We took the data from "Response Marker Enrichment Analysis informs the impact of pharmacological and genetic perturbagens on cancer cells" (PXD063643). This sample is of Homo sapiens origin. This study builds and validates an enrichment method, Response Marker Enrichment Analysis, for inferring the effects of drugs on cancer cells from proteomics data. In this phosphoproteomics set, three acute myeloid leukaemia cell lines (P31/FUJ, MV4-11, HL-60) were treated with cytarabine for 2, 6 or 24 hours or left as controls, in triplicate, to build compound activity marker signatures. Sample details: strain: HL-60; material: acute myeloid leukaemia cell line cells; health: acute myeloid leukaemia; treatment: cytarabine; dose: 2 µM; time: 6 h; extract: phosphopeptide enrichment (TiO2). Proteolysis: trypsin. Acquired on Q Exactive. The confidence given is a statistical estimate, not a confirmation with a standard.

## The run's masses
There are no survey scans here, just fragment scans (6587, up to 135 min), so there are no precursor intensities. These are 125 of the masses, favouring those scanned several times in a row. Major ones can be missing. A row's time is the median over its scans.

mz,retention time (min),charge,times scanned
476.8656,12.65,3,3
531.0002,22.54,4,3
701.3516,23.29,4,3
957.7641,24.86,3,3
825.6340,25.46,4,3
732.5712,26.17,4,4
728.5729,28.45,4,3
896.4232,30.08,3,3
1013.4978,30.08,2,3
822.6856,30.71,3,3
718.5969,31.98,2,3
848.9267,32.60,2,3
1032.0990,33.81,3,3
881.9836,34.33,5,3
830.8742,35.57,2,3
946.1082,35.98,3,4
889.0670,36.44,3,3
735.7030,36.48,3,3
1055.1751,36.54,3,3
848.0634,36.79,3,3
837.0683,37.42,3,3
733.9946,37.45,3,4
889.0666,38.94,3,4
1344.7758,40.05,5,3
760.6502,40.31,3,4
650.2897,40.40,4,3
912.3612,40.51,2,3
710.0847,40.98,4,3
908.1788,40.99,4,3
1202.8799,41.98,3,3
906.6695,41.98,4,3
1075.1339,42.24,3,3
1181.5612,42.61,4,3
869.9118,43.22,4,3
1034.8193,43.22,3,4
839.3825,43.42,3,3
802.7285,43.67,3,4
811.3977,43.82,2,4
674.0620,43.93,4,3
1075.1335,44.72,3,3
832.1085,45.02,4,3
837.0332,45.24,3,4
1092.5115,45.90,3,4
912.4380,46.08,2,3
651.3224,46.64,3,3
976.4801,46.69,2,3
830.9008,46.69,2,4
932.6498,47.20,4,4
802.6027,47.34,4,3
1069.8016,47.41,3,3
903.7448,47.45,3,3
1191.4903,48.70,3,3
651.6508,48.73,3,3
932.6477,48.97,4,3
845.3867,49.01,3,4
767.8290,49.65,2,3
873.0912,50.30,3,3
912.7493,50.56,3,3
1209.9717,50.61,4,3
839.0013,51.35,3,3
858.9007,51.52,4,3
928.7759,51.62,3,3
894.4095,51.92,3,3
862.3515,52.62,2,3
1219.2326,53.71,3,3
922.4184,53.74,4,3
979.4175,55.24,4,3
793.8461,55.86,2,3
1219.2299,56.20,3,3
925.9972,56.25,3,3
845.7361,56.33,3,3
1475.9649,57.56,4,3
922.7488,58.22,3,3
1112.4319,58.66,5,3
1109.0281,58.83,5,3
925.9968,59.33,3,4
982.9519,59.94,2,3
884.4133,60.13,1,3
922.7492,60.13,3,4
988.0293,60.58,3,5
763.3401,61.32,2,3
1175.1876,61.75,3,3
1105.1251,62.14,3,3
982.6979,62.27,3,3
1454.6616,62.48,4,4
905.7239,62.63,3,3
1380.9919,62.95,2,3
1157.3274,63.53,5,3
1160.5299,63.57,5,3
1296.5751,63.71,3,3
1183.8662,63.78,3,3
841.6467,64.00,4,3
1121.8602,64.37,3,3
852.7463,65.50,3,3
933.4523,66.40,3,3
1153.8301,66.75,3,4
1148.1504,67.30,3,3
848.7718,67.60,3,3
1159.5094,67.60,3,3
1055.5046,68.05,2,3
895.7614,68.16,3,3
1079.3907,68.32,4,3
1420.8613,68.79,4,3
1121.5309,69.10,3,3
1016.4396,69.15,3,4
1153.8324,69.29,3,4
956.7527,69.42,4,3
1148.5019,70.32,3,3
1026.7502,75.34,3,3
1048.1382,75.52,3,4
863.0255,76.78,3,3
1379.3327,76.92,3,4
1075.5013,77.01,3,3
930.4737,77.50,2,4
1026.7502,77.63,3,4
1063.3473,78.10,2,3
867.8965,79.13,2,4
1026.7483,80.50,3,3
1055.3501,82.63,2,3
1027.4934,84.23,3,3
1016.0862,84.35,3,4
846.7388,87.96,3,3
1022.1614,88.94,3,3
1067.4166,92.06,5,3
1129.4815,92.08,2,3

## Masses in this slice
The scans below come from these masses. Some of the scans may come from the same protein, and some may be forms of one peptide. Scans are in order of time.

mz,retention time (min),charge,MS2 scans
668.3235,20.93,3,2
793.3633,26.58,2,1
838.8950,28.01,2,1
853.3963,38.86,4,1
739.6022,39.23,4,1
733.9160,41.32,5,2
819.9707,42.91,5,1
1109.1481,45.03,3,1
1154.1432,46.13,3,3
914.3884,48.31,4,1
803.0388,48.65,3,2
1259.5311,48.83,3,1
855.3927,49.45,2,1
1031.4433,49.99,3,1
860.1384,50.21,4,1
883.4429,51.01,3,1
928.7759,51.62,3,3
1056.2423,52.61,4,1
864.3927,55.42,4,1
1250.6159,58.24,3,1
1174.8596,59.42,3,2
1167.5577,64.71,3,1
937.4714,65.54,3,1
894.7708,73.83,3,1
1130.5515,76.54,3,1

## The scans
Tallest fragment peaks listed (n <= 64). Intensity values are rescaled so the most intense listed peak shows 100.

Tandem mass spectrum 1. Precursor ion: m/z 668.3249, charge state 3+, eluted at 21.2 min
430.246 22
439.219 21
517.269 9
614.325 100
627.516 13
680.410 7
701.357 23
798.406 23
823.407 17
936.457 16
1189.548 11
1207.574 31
Peak assignments:
430.246 → y4
517.269 → y5
614.325 → y6
680.410 → b8
701.357 → y7
798.406 → y8
Peptide: LKPGGVGAPSSSS[Phospho]PSPSPSAR 0.55; alternatively LKPGGVGAPS[Phospho]SSSPSPSPSAR 0.10; alternatively LKPGGVGAPSSS[Phospho]SPSPSPSAR 0.10; alternatively LKPGGVGAPSS[Phospho]SSPSPSPSAR 0.10
Too few site-determining ions to place the modification firmly.
Source protein: Symplekin (SYMPK, Q92797)

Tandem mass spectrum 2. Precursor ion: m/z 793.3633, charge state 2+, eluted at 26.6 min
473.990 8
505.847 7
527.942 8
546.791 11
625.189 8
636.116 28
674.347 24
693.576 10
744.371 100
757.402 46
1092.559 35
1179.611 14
Peak assignments:
546.791 → y10^2+
674.347 → y13^2+
744.371 → precursor-H3PO4^2+
757.402 → y7
1092.559 → y10
1179.611 → y11
Peptide: S[Phospho]APASPTHPGLMSPR 0.90
Source protein: Forkhead box protein K1 (FOXK1, P85037)

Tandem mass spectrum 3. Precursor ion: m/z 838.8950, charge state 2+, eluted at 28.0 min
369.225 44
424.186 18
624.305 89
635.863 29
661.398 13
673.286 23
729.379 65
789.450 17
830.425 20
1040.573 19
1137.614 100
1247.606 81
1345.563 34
Peak assignments:
729.379 → y7
830.425 → y8
1040.573 → y10
1137.614 → y11
Peptide: T[Phospho]PSSSPPITPPASETK 0.45; alternatively TPSSS[Phospho]PPITPPASETK 0.25; alternatively TPS[Phospho]SSPPITPPASETK 0.10; alternatively TPSS[Phospho]SPPITPPASETK 0.05
Too few site-determining ions to place the modification firmly.
Source protein: Denticleless protein homolog (DTL, Q9NZJ0)

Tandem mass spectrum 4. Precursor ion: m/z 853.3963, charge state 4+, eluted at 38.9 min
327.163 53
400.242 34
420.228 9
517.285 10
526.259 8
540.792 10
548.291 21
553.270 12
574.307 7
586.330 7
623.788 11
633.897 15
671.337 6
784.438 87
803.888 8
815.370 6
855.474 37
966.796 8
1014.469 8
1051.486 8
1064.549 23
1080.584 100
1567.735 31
Peak assignments:
327.163 → b4
526.259 → b7
540.792 → y11^2+
586.330 → y6
784.438 → y8
855.474 → y9
1080.584 → y11
Peptide: [Acetyl]-AAAAAAGSGT[Phospho]PREEEGPAGEAAASQPQAPTSVPGAR 0.35; alternatively [Acetyl]-AAAAAAGS[Phospho]GTPREEEGPAGEAAASQPQAPTSVPGAR 0.15; alternatively [Acetyl]-AAAAAAGSGTPREEEGPAGEAAAS[Phospho]QPQAPTSVPGAR 0.10
Too few site-determining ions to place the modification firmly.
Source protein: DNA polymerase epsilon subunit 4 (POLE4, Q9NR33), if the peptide is right

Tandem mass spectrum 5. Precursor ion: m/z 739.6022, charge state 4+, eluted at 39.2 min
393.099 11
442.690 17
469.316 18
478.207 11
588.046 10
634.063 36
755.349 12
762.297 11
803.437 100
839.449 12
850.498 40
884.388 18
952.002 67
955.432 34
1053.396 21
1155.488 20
Peak assignments:
442.690 → b8-H3PO4^2+
469.316 → y4
478.207 → b9-H3PO4^2+
755.349 → b7-H3PO4
803.437 → y14^2+
850.498 → y7
884.388 → b8-H3PO4
952.002 → y17^2+
955.432 → b9-H3PO4
1053.396 → b9
Peptide: TRQDGS[Phospho]QEAPEAPLSSELEPFHPKPK 0.40; alternatively T[Phospho]RQDGSQEAPEAPLSSELEPFHPKPK 0.15
Too few site-determining ions to place the modification firmly.
Source protein: Mediator of DNA damage checkpoint protein 1 (MDC1, Q14676), if the peptide is right

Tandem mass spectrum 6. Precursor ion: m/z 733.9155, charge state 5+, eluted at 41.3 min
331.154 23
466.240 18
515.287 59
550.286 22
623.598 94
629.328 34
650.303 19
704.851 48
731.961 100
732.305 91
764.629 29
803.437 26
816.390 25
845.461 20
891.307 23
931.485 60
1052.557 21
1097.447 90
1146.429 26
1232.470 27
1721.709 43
Peak assignments:
466.240 → b9^2+
515.287 → y4
550.286 → b5
629.328 → b6-H2O
764.629 → y20^3+
803.437 → b8
816.390 → y7
931.485 → b9
1097.447 → y20-H3PO4^2+
1146.429 → y20^2+
Peptide: MLPHAPGVQMQAIPEDAVHEDS[Phospho]GDEDGEDPDKR 0.60
Source protein: Histone deacetylase 2 (HDAC2, Q92769), if the peptide is right

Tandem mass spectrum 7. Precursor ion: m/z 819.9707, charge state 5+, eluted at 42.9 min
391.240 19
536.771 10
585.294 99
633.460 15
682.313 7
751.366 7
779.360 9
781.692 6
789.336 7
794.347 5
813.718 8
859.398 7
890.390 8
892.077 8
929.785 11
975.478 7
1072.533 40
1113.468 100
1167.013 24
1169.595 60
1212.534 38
Peak assignments:
536.771 → y8^2+
585.294 → y9^2+
682.313 → int PFYHH
751.366 → b7-NH3
779.360 → int PPFYHH
890.390 → b23^3+
975.478 → y7
1072.533 → y8
1113.468 → b10
1169.595 → y9
1212.534 → b11
Peptide: [Gln->pyro-Glu]-QIAQSKEDDDVIVNKPHVS[Phospho]DEEEEEPPFYHHPFK 0.60
Source protein: Protein SON (SON, P18583), if the peptide is right

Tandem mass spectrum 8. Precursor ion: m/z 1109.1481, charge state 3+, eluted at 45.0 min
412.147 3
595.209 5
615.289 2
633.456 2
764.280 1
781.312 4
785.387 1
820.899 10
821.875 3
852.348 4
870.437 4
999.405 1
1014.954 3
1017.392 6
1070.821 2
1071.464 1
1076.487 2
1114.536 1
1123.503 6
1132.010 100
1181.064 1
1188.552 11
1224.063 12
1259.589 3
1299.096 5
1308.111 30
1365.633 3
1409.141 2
Peak assignments:
412.147 → b4-H3PO4
615.289 → y9^2+
781.312 → b8-H3PO4
821.875 → y13^2+
852.348 → b9-H3PO4
1014.954 → y17^2+
1076.487 → precursor-H3PO4^3+
1114.536 → y8
1123.503 → y19-NH3^2+
1132.010 → y19^2+
1188.552 → y20^2+
1224.063 → y21^2+
1259.589 → y22^2+
1308.111 → y23^2+
Peptide: [Acetyl]-S[Phospho]QGDSNPAAIPHAAEDIQGDDRWMSQHNR 0.55; alternatively [Acetyl]-SQGDS[Phospho]NPAAIPHAAEDIQGDDRWMSQHNR 0.30
Too few site-determining ions to place the modification firmly.
Source protein: Platelet-activating factor acetylhydrolase IB subunit alpha2 (PAFAH1B2, P68402)

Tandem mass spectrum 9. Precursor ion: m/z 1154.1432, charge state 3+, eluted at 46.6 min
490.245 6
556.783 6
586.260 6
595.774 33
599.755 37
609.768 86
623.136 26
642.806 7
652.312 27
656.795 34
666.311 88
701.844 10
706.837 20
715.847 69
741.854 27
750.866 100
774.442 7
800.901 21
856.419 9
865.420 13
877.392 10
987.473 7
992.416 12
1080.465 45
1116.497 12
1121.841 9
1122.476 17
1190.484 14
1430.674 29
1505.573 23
Peak assignments: nothing assigned
Peptide: unknown

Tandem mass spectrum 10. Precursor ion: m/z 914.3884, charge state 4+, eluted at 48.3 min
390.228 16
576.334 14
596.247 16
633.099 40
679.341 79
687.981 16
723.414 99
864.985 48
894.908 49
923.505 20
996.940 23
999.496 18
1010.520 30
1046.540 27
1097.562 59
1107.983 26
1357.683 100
Peak assignments:
390.228 → y4
679.341 → y13^2+
723.414 → y7
894.908 → y18^2+
923.505 → y9
996.940 → y20^2+
1010.520 → y10
1097.562 → y11
1357.683 → y13
Peptide: QGSGSS[Phospho]QPM[Oxidation]EVQEGYGFGSGDDPYSSAEPHVSGVK at M+1 0.20; alternatively QGSGS[Phospho]SQPM[Oxidation]EVQEGYGFGSGDDPYSSAEPHVSGVK at M+1 0.20; alternatively QGS[Phospho]GSSQPM[Oxidation]EVQEGYGFGSGDDPYSSAEPHVSGVK at M+1 0.15
Too few site-determining ions to place the modification firmly.
Source protein: Transcription intermediary factor 1-beta (TRIM28, Q13263), if the peptide is right

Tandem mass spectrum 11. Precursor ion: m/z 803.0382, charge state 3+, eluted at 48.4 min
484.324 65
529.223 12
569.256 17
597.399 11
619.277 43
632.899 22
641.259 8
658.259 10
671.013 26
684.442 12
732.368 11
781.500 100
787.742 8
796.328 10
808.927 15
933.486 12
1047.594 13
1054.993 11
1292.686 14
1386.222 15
Peak assignments:
484.324 → y4
529.223 → b6-H2O
569.256 → int PVEQD
597.399 → y5
658.259 → b7-H2O
684.442 → y6
781.500 → y7
Peptide: SGTAETEPVEQDS[Phospho]SQPSLPLVR 0.20; alternatively SGTAETEPVEQDSS[Phospho]QPSLPLVR 0.20; alternatively S[Phospho]GTAETEPVEQDSSQPSLPLVR 0.10; alternatively SGTAET[Phospho]EPVEQDSSQPSLPLVR 0.05
Too few site-determining ions to place the modification firmly.
Source protein: TP53-binding protein 1 (TP53BP1, Q12888), if the peptide is right

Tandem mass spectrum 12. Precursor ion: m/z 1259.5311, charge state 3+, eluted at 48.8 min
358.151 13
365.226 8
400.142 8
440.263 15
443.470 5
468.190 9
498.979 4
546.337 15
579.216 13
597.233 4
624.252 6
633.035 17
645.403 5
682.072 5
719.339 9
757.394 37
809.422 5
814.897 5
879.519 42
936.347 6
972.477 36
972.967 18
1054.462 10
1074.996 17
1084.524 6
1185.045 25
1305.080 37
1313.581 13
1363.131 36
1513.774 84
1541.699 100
Peak assignments:
440.263 → y8^2+
546.337 → y5
597.233 → b7-H3PO4
645.403 → y6
757.394 → y14^2+
814.897 → y15^2+
879.519 → y8
972.967 → y19^2+
1074.996 → y21^2+
1185.045 → y23^2+
1305.080 → y25-NH3^2+
1313.581 → y25^2+
1363.131 → y26^2+
1513.774 → y14
1541.699 → y29^2+
Peptide: [Gln->pyro-Glu]-QGSGS[Phospho]SQPMEVQEGYGFGSGDDPYSSAEPHVSGVKR 0.30; alternatively [Gln->pyro-Glu]-QGS[Phospho]GSSQPMEVQEGYGFGSGDDPYSSAEPHVSGVKR 0.30; alternatively [Gln->pyro-Glu]-QGSGSS[Phospho]QPMEVQEGYGFGSGDDPYSSAEPHVSGVKR 0.30
Too few site-determining ions to place the modification firmly.
Source protein: Transcription intermediary factor 1-beta (TRIM28, Q13263)

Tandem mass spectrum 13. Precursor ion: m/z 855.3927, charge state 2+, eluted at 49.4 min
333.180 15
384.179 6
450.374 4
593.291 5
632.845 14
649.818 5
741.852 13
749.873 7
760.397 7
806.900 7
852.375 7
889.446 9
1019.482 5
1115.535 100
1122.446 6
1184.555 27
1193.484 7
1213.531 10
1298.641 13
Peak assignments:
749.873 → y13-H3PO4^2+
760.397 → y6
889.446 → y7
1115.535 → y9
1184.555 → y10-H3PO4
Peptide: ISNLS[Phospho]PEEEQGLWK 0.85
Source protein: Protein FAM76B (FAM76B, Q5HYJ3)

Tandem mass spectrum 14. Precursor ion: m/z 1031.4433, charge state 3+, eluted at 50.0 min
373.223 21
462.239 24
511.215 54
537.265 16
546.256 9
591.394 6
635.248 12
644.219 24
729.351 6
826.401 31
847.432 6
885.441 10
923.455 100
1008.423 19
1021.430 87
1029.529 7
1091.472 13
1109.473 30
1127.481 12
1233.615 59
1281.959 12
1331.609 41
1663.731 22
Peak assignments: nothing assigned
Peptide: no reliable match

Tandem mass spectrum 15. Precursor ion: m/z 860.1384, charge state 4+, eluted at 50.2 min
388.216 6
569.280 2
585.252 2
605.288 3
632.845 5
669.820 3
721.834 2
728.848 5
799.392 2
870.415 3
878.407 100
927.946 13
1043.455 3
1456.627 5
Peak assignments:
388.216 → y4
605.288 → b12-H3PO4^2+
669.820 → b13-H3PO4^2+
728.848 → y13^2+
799.392 → y7
878.407 → y16^2+
927.946 → y17^2+
1043.455 → y9
Peptide: VKAS[Phospho]PITNDGEDEFVPSDGLDKDEYTFSPGK 0.80; alternatively VKASPIT[Phospho]NDGEDEFVPSDGLDKDEYTFSPGK 0.10
Too few site-determining ions to place the modification firmly.
Source protein: DNA topoisomerase 2-beta (TOP2B, Q02880)

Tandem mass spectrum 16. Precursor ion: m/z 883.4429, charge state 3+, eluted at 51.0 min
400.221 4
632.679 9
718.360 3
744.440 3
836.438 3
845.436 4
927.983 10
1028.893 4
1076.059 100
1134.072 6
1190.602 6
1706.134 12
Peak assignments:
836.438 → b7
1076.059 → b17^2+
1134.072 → y17^2+
1190.602 → y18^2+
Peptide: HMLFPPLERVHY[Phospho]LQVPLS[Phospho]RR 0.60
Source protein: Probable G-protein coupled receptor 162 (GPR162, Q16538), if the peptide is right

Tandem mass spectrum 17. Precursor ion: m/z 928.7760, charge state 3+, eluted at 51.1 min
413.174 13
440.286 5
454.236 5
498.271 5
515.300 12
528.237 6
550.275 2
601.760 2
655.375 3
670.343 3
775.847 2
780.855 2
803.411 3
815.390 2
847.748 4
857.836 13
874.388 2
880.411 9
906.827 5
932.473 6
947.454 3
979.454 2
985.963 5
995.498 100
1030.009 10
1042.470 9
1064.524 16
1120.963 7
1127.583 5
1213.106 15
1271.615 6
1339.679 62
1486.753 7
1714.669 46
Peak assignments:
440.286 → y4
655.375 → y6
670.343 → y12^2+
803.411 → y14-H2O^2+
874.388 → b9-H2O
995.498 → y18^2+
1030.009 → y19-H3PO4^2+
1042.470 → b11-H2O
1127.583 → y10
1339.679 → y12
1486.753 → y13
Peptide: GSVPLSSS[Phospho]PPATHFPDETEITNPVPK 0.85
Source protein: DNA topoisomerase 2-alpha (TOP2A, P11388)

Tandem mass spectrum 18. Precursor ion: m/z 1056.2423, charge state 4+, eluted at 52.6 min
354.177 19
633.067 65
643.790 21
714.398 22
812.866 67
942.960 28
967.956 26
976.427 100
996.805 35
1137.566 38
Peak assignments:
812.866 → y16^2+
942.960 → y18^2+
976.427 → y10
1137.566 → b12-H3PO4
Peptide: AVS[Phospho]PPHLDGPPSPRS[Phospho]PVIGSEVFLPNSNHVASGAGEAEER at M+1 0.20; alternatively AVS[Phospho]PPHLDGPPS[Phospho]PRSPVIGSEVFLPNSNHVASGAGEAEER at M+1 0.15; alternatively AVSPPHLDGPPS[Phospho]PRS[Phospho]PVIGSEVFLPNSNHVASGAGEAEER at M+1 0.10; alternatively AVS[Phospho]PPHLDGPPSPRSPVIGS[Phospho]EVFLPNSNHVASGAGEAEER at M+1 0.05
Too few site-determining ions to place the modification firmly.
Source protein: Protein PML (PML, P29590), if the peptide is right

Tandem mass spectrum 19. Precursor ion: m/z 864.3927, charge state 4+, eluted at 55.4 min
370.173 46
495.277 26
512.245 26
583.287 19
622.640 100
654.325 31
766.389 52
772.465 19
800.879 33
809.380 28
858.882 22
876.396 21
Peak assignments:
370.173 → b4
512.245 → b6
583.287 → b7
654.325 → b8
809.380 → y18-H3PO4^2+
Peptide: [Acetyl]-AAQGAAAAVAAGTSGVAGEGEPGPGENAAAEGTAPS[Phospho]PGR 0.40; alternatively [Acetyl]-AAQGAAAAVAAGTSGVAGEGEPGPGENAAAEGT[Phospho]APSPGR 0.20
Too few site-determining ions to place the modification firmly.
Source protein: Histone acetyltransferase KAT8 (KAT8, Q9H7Z6), if the peptide is right

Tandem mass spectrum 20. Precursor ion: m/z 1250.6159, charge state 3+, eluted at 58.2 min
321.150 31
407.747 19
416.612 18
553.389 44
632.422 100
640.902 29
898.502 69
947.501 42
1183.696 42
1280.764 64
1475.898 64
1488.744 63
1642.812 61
Peak assignments:
407.747 → b7^2+
1183.696 → y11
1280.764 → y12
1488.744 → b14
Peptide: KPSKYPLC[Carbamidomethyl]SADAAVSTT[Phospho]PPGS[Phospho]PPPPPPLPEPPVLK 0.30; alternatively KPSKYPLC[Carbamidomethyl]SADAAVST[Phospho]TPPGS[Phospho]PPPPPPLPEPPVLK 0.05; alternatively KPSKYPLC[Carbamidomethyl]SADAAVS[Phospho]TTPPGS[Phospho]PPPPPPLPEPPVLK 0.05; alternatively KPSKYPLC[Carbamidomethyl]SADAAVS[Phospho]TT[Phospho]PPGSPPPPPPLPEPPVLK 0.05
Too few site-determining ions to place the modification firmly.
Source protein: Death-inducer obliterator 1 (DIDO1, Q9BTC0), if the peptide is right

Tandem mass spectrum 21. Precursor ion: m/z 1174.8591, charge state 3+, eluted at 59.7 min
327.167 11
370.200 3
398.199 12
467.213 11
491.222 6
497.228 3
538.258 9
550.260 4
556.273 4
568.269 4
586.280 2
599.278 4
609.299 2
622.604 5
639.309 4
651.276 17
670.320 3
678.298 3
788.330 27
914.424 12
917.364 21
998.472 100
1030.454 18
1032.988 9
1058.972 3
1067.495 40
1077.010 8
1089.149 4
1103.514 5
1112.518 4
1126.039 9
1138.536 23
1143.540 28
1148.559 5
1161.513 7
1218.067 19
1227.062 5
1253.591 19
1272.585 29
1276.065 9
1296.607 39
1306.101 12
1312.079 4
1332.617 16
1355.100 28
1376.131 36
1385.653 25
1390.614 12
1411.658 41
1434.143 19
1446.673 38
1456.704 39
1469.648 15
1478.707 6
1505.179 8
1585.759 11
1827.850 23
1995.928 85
Peak assignments:
327.167 → int APSA
497.228 → b6-H2O
568.269 → b7-H2O
586.280 → b7
639.309 → b8-H2O
651.276 → y5
788.330 → y6
914.424 → y17^2+
917.364 → y7
998.472 → y19^2+
1030.454 → y8
1032.988 → y20-H3PO4^2+
1143.540 → y9
1272.585 → y10
1385.653 → y11
1456.704 → y12
1585.759 → y13
1827.850 → y17
1995.928 → y19
Peptide: STAPSAAASASASAAASS[Phospho]PAGGGAEALELLEHC[Carbamidomethyl]GVC[Carbamidomethyl]R 0.80
Source protein: Transcription intermediary factor 1-beta (TRIM28, Q13263), if the peptide is right

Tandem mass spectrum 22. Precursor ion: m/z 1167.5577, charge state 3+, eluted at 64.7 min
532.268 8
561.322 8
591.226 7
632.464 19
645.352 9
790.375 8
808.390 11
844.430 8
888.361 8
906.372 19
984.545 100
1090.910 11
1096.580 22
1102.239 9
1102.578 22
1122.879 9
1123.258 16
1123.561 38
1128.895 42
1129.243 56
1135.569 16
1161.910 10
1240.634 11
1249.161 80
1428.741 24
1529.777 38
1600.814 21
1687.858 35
Peak assignments:
532.268 → y4
645.352 → y5
844.430 → y15^2+
906.372 → b8-H3PO4
984.545 → y8
1240.634 → y24-NH3^2+
1249.161 → y24^2+
1428.741 → y12
1529.777 → y13
1600.814 → y14
1687.858 → y15
Peptide: EVSS[Phospho]RPST[Phospho]PGLSVVSGISATSEDIPNKIEDLR 0.25; alternatively EVS[Phospho]SRPST[Phospho]PGLSVVSGISATSEDIPNKIEDLR 0.25; alternatively EVSSRPS[Phospho]T[Phospho]PGLSVVSGISATSEDIPNKIEDLR 0.15; alternatively EVS[Phospho]S[Phospho]RPSTPGLSVVSGISATSEDIPNKIEDLR 0.05
Too few site-determining ions to place the modification firmly.
Source protein: GTPase-activating protein and VPS9 domain-containing protein 1 (GAPVD1, Q14C86), if the peptide is right

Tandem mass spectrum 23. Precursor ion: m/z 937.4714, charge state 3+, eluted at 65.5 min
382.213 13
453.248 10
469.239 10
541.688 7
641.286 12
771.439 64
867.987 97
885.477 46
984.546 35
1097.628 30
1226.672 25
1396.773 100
Peak assignments:
771.439 → y7
867.987 → y16^2+
885.477 → y8
984.546 → y9
1097.628 → y10
1226.672 → y11
1396.773 → y13
Peptide: SSGTASSVAFT[Phospho]PLQGLEIVNPQAAEKK 0.20; alternatively SSGTASS[Phospho]VAFTPLQGLEIVNPQAAEKK 0.15; alternatively SSGTAS[Phospho]SVAFTPLQGLEIVNPQAAEKK 0.15; alternatively SS[Phospho]GTASSVAFTPLQGLEIVNPQAAEKK 0.15
Too few site-determining ions to place the modification firmly.
Source protein: U4/U6 small nuclear ribonucleoprotein Prp31 (PRPF31, Q8WWY3), if the peptide is right

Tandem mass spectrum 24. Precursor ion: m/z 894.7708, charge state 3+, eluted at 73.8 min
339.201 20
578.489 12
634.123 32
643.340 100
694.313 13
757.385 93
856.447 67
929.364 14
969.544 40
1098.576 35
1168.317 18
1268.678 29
Peak assignments:
339.201 → int PLQ
643.340 → y6
757.385 → y7
856.447 → y8
969.544 → y9
1098.576 → y10
1268.678 → y12
Peptide: SSGTASSVAFT[Phospho]PLQGLEIVNPQAAEK 0.20; alternatively SSGTAS[Phospho]SVAFTPLQGLEIVNPQAAEK 0.10; alternatively SSGTASS[Phospho]VAFTPLQGLEIVNPQAAEK 0.10; alternatively SS[Phospho]GTASSVAFTPLQGLEIVNPQAAEK 0.10
Too few site-determining ions to place the modification firmly.
Source protein: U4/U6 small nuclear ribonucleoprotein Prp31 (PRPF31, Q8WWY3), if the peptide is right

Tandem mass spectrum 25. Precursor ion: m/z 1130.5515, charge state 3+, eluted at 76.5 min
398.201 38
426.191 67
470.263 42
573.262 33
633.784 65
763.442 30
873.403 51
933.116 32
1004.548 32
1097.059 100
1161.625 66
Peak assignments:
398.201 → a5
426.191 → b5
573.262 → b6
763.442 → y7-H3PO4
873.403 → b9
1097.059 → y21-H3PO4^2+
Peptide: [Gln->pyro-Glu]-QGSGLFSNVLISGHGPGAHPQLPLT[Phospho]PLT[Phospho]PTPR 0.50; alternatively [Gln->pyro-Glu]-QGSGLFSNVLISGHGPGAHPQLPLT[Phospho]PLTPT[Phospho]PR 0.05
Too few site-determining ions to place the modification firmly.
Source protein: Transcriptional-regulating factor 1 (TRERF1, Q96PN7), if the peptide is right

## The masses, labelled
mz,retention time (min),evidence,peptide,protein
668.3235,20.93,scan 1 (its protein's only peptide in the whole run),LKPGGVGAPSSSS[Phospho]PSPSPSAR (site uncertain),SYMPK (rests on one peptide)
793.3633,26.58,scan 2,S[Phospho]APASPTHPGLMSPR,FOXK1
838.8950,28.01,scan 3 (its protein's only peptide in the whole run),T[Phospho]PSSSPPITPPASETK (site uncertain),DTL (rests on one peptide)
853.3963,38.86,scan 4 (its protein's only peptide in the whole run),[Acetyl]-AAAAAAGSGT[Phospho]PREEEGPAGEAAASQPQAPTSVPGAR (only a guess),"POLE4, if the peptide is right (rests on one peptide)"
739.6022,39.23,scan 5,TRQDGS[Phospho]QEAPEAPLSSELEPFHPKPK (only a guess),"MDC1, if the peptide is right"
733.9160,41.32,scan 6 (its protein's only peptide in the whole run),MLPHAPGVQMQAIPEDAVHEDS[Phospho]GDEDGEDPDKR (uncertain),"HDAC2, if the peptide is right (rests on one peptide)"
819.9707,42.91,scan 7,[Gln->pyro-Glu]-QIAQSKEDDDVIVNKPHVS[Phospho]DEEEEEPPFYHHPFK (uncertain),"SON, if the peptide is right"
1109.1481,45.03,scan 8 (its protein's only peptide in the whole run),[Acetyl]-S[Phospho]QGDSNPAAIPHAAEDIQGDDRWMSQHNR (site uncertain),PAFAH1B2 (rests on one peptide)
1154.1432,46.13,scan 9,unlabelled,-
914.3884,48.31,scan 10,QGSGSS[Phospho]QPM[Oxidation]EVQEGYGFGSGDDPYSSAEPHVSGVK at M+1 (only a guess),"TRIM28, if the peptide is right"
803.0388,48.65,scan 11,SGTAETEPVEQDS[Phospho]SQPSLPLVR (only a guess),"TP53BP1, if the peptide is right"
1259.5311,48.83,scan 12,[Gln->pyro-Glu]-QGSGS[Phospho]SQPMEVQEGYGFGSGDDPYSSAEPHVSGVKR (site uncertain),TRIM28
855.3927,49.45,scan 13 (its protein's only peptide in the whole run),ISNLS[Phospho]PEEEQGLWK,FAM76B (rests on one peptide)
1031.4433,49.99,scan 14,unlabelled,-
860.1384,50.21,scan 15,VKAS[Phospho]PITNDGEDEFVPSDGLDKDEYTFSPGK (site uncertain),TOP2B
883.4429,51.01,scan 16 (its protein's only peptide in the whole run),HMLFPPLERVHY[Phospho]LQVPLS[Phospho]RR (uncertain),"GPR162, if the peptide is right (rests on one peptide)"
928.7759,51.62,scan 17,GSVPLSSS[Phospho]PPATHFPDETEITNPVPK,TOP2A
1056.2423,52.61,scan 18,AVS[Phospho]PPHLDGPPSPRS[Phospho]PVIGSEVFLPNSNHVASGAGEAEER at M+1 (only a guess),"PML, if the peptide is right"
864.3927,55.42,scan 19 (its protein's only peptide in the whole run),[Acetyl]-AAQGAAAAVAAGTSGVAGEGEPGPGENAAAEGTAPS[Phospho]PGR (only a guess),"KAT8, if the peptide is right (rests on one peptide)"
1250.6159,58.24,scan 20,KPSKYPLC[Carbamidomethyl]SADAAVSTT[Phospho]PPGS[Phospho]PPPPPPLPEPPVLK (only a guess),"DIDO1, if the peptide is right"
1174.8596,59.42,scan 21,STAPSAAASASASAAASS[Phospho]PAGGGAEALELLEHC[Carbamidomethyl]GVC[Carbamidomethyl]R (uncertain),"TRIM28, if the peptide is right"
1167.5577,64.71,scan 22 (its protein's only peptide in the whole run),EVSS[Phospho]RPST[Phospho]PGLSVVSGISATSEDIPNKIEDLR (only a guess),"GAPVD1, if the peptide is right (rests on one peptide)"
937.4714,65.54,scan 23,SSGTASSVAFT[Phospho]PLQGLEIVNPQAAEKK (only a guess),"PRPF31, if the peptide is right"
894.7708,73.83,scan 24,SSGTASSVAFT[Phospho]PLQGLEIVNPQAAEK (only a guess),"PRPF31, if the peptide is right"
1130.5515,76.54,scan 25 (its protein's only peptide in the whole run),[Gln->pyro-Glu]-QGSGLFSNVLISGHGPGAHPQLPLT[Phospho]PLT[Phospho]PTPR (uncertain),"TRERF1, if the peptide is right (rests on one peptide)"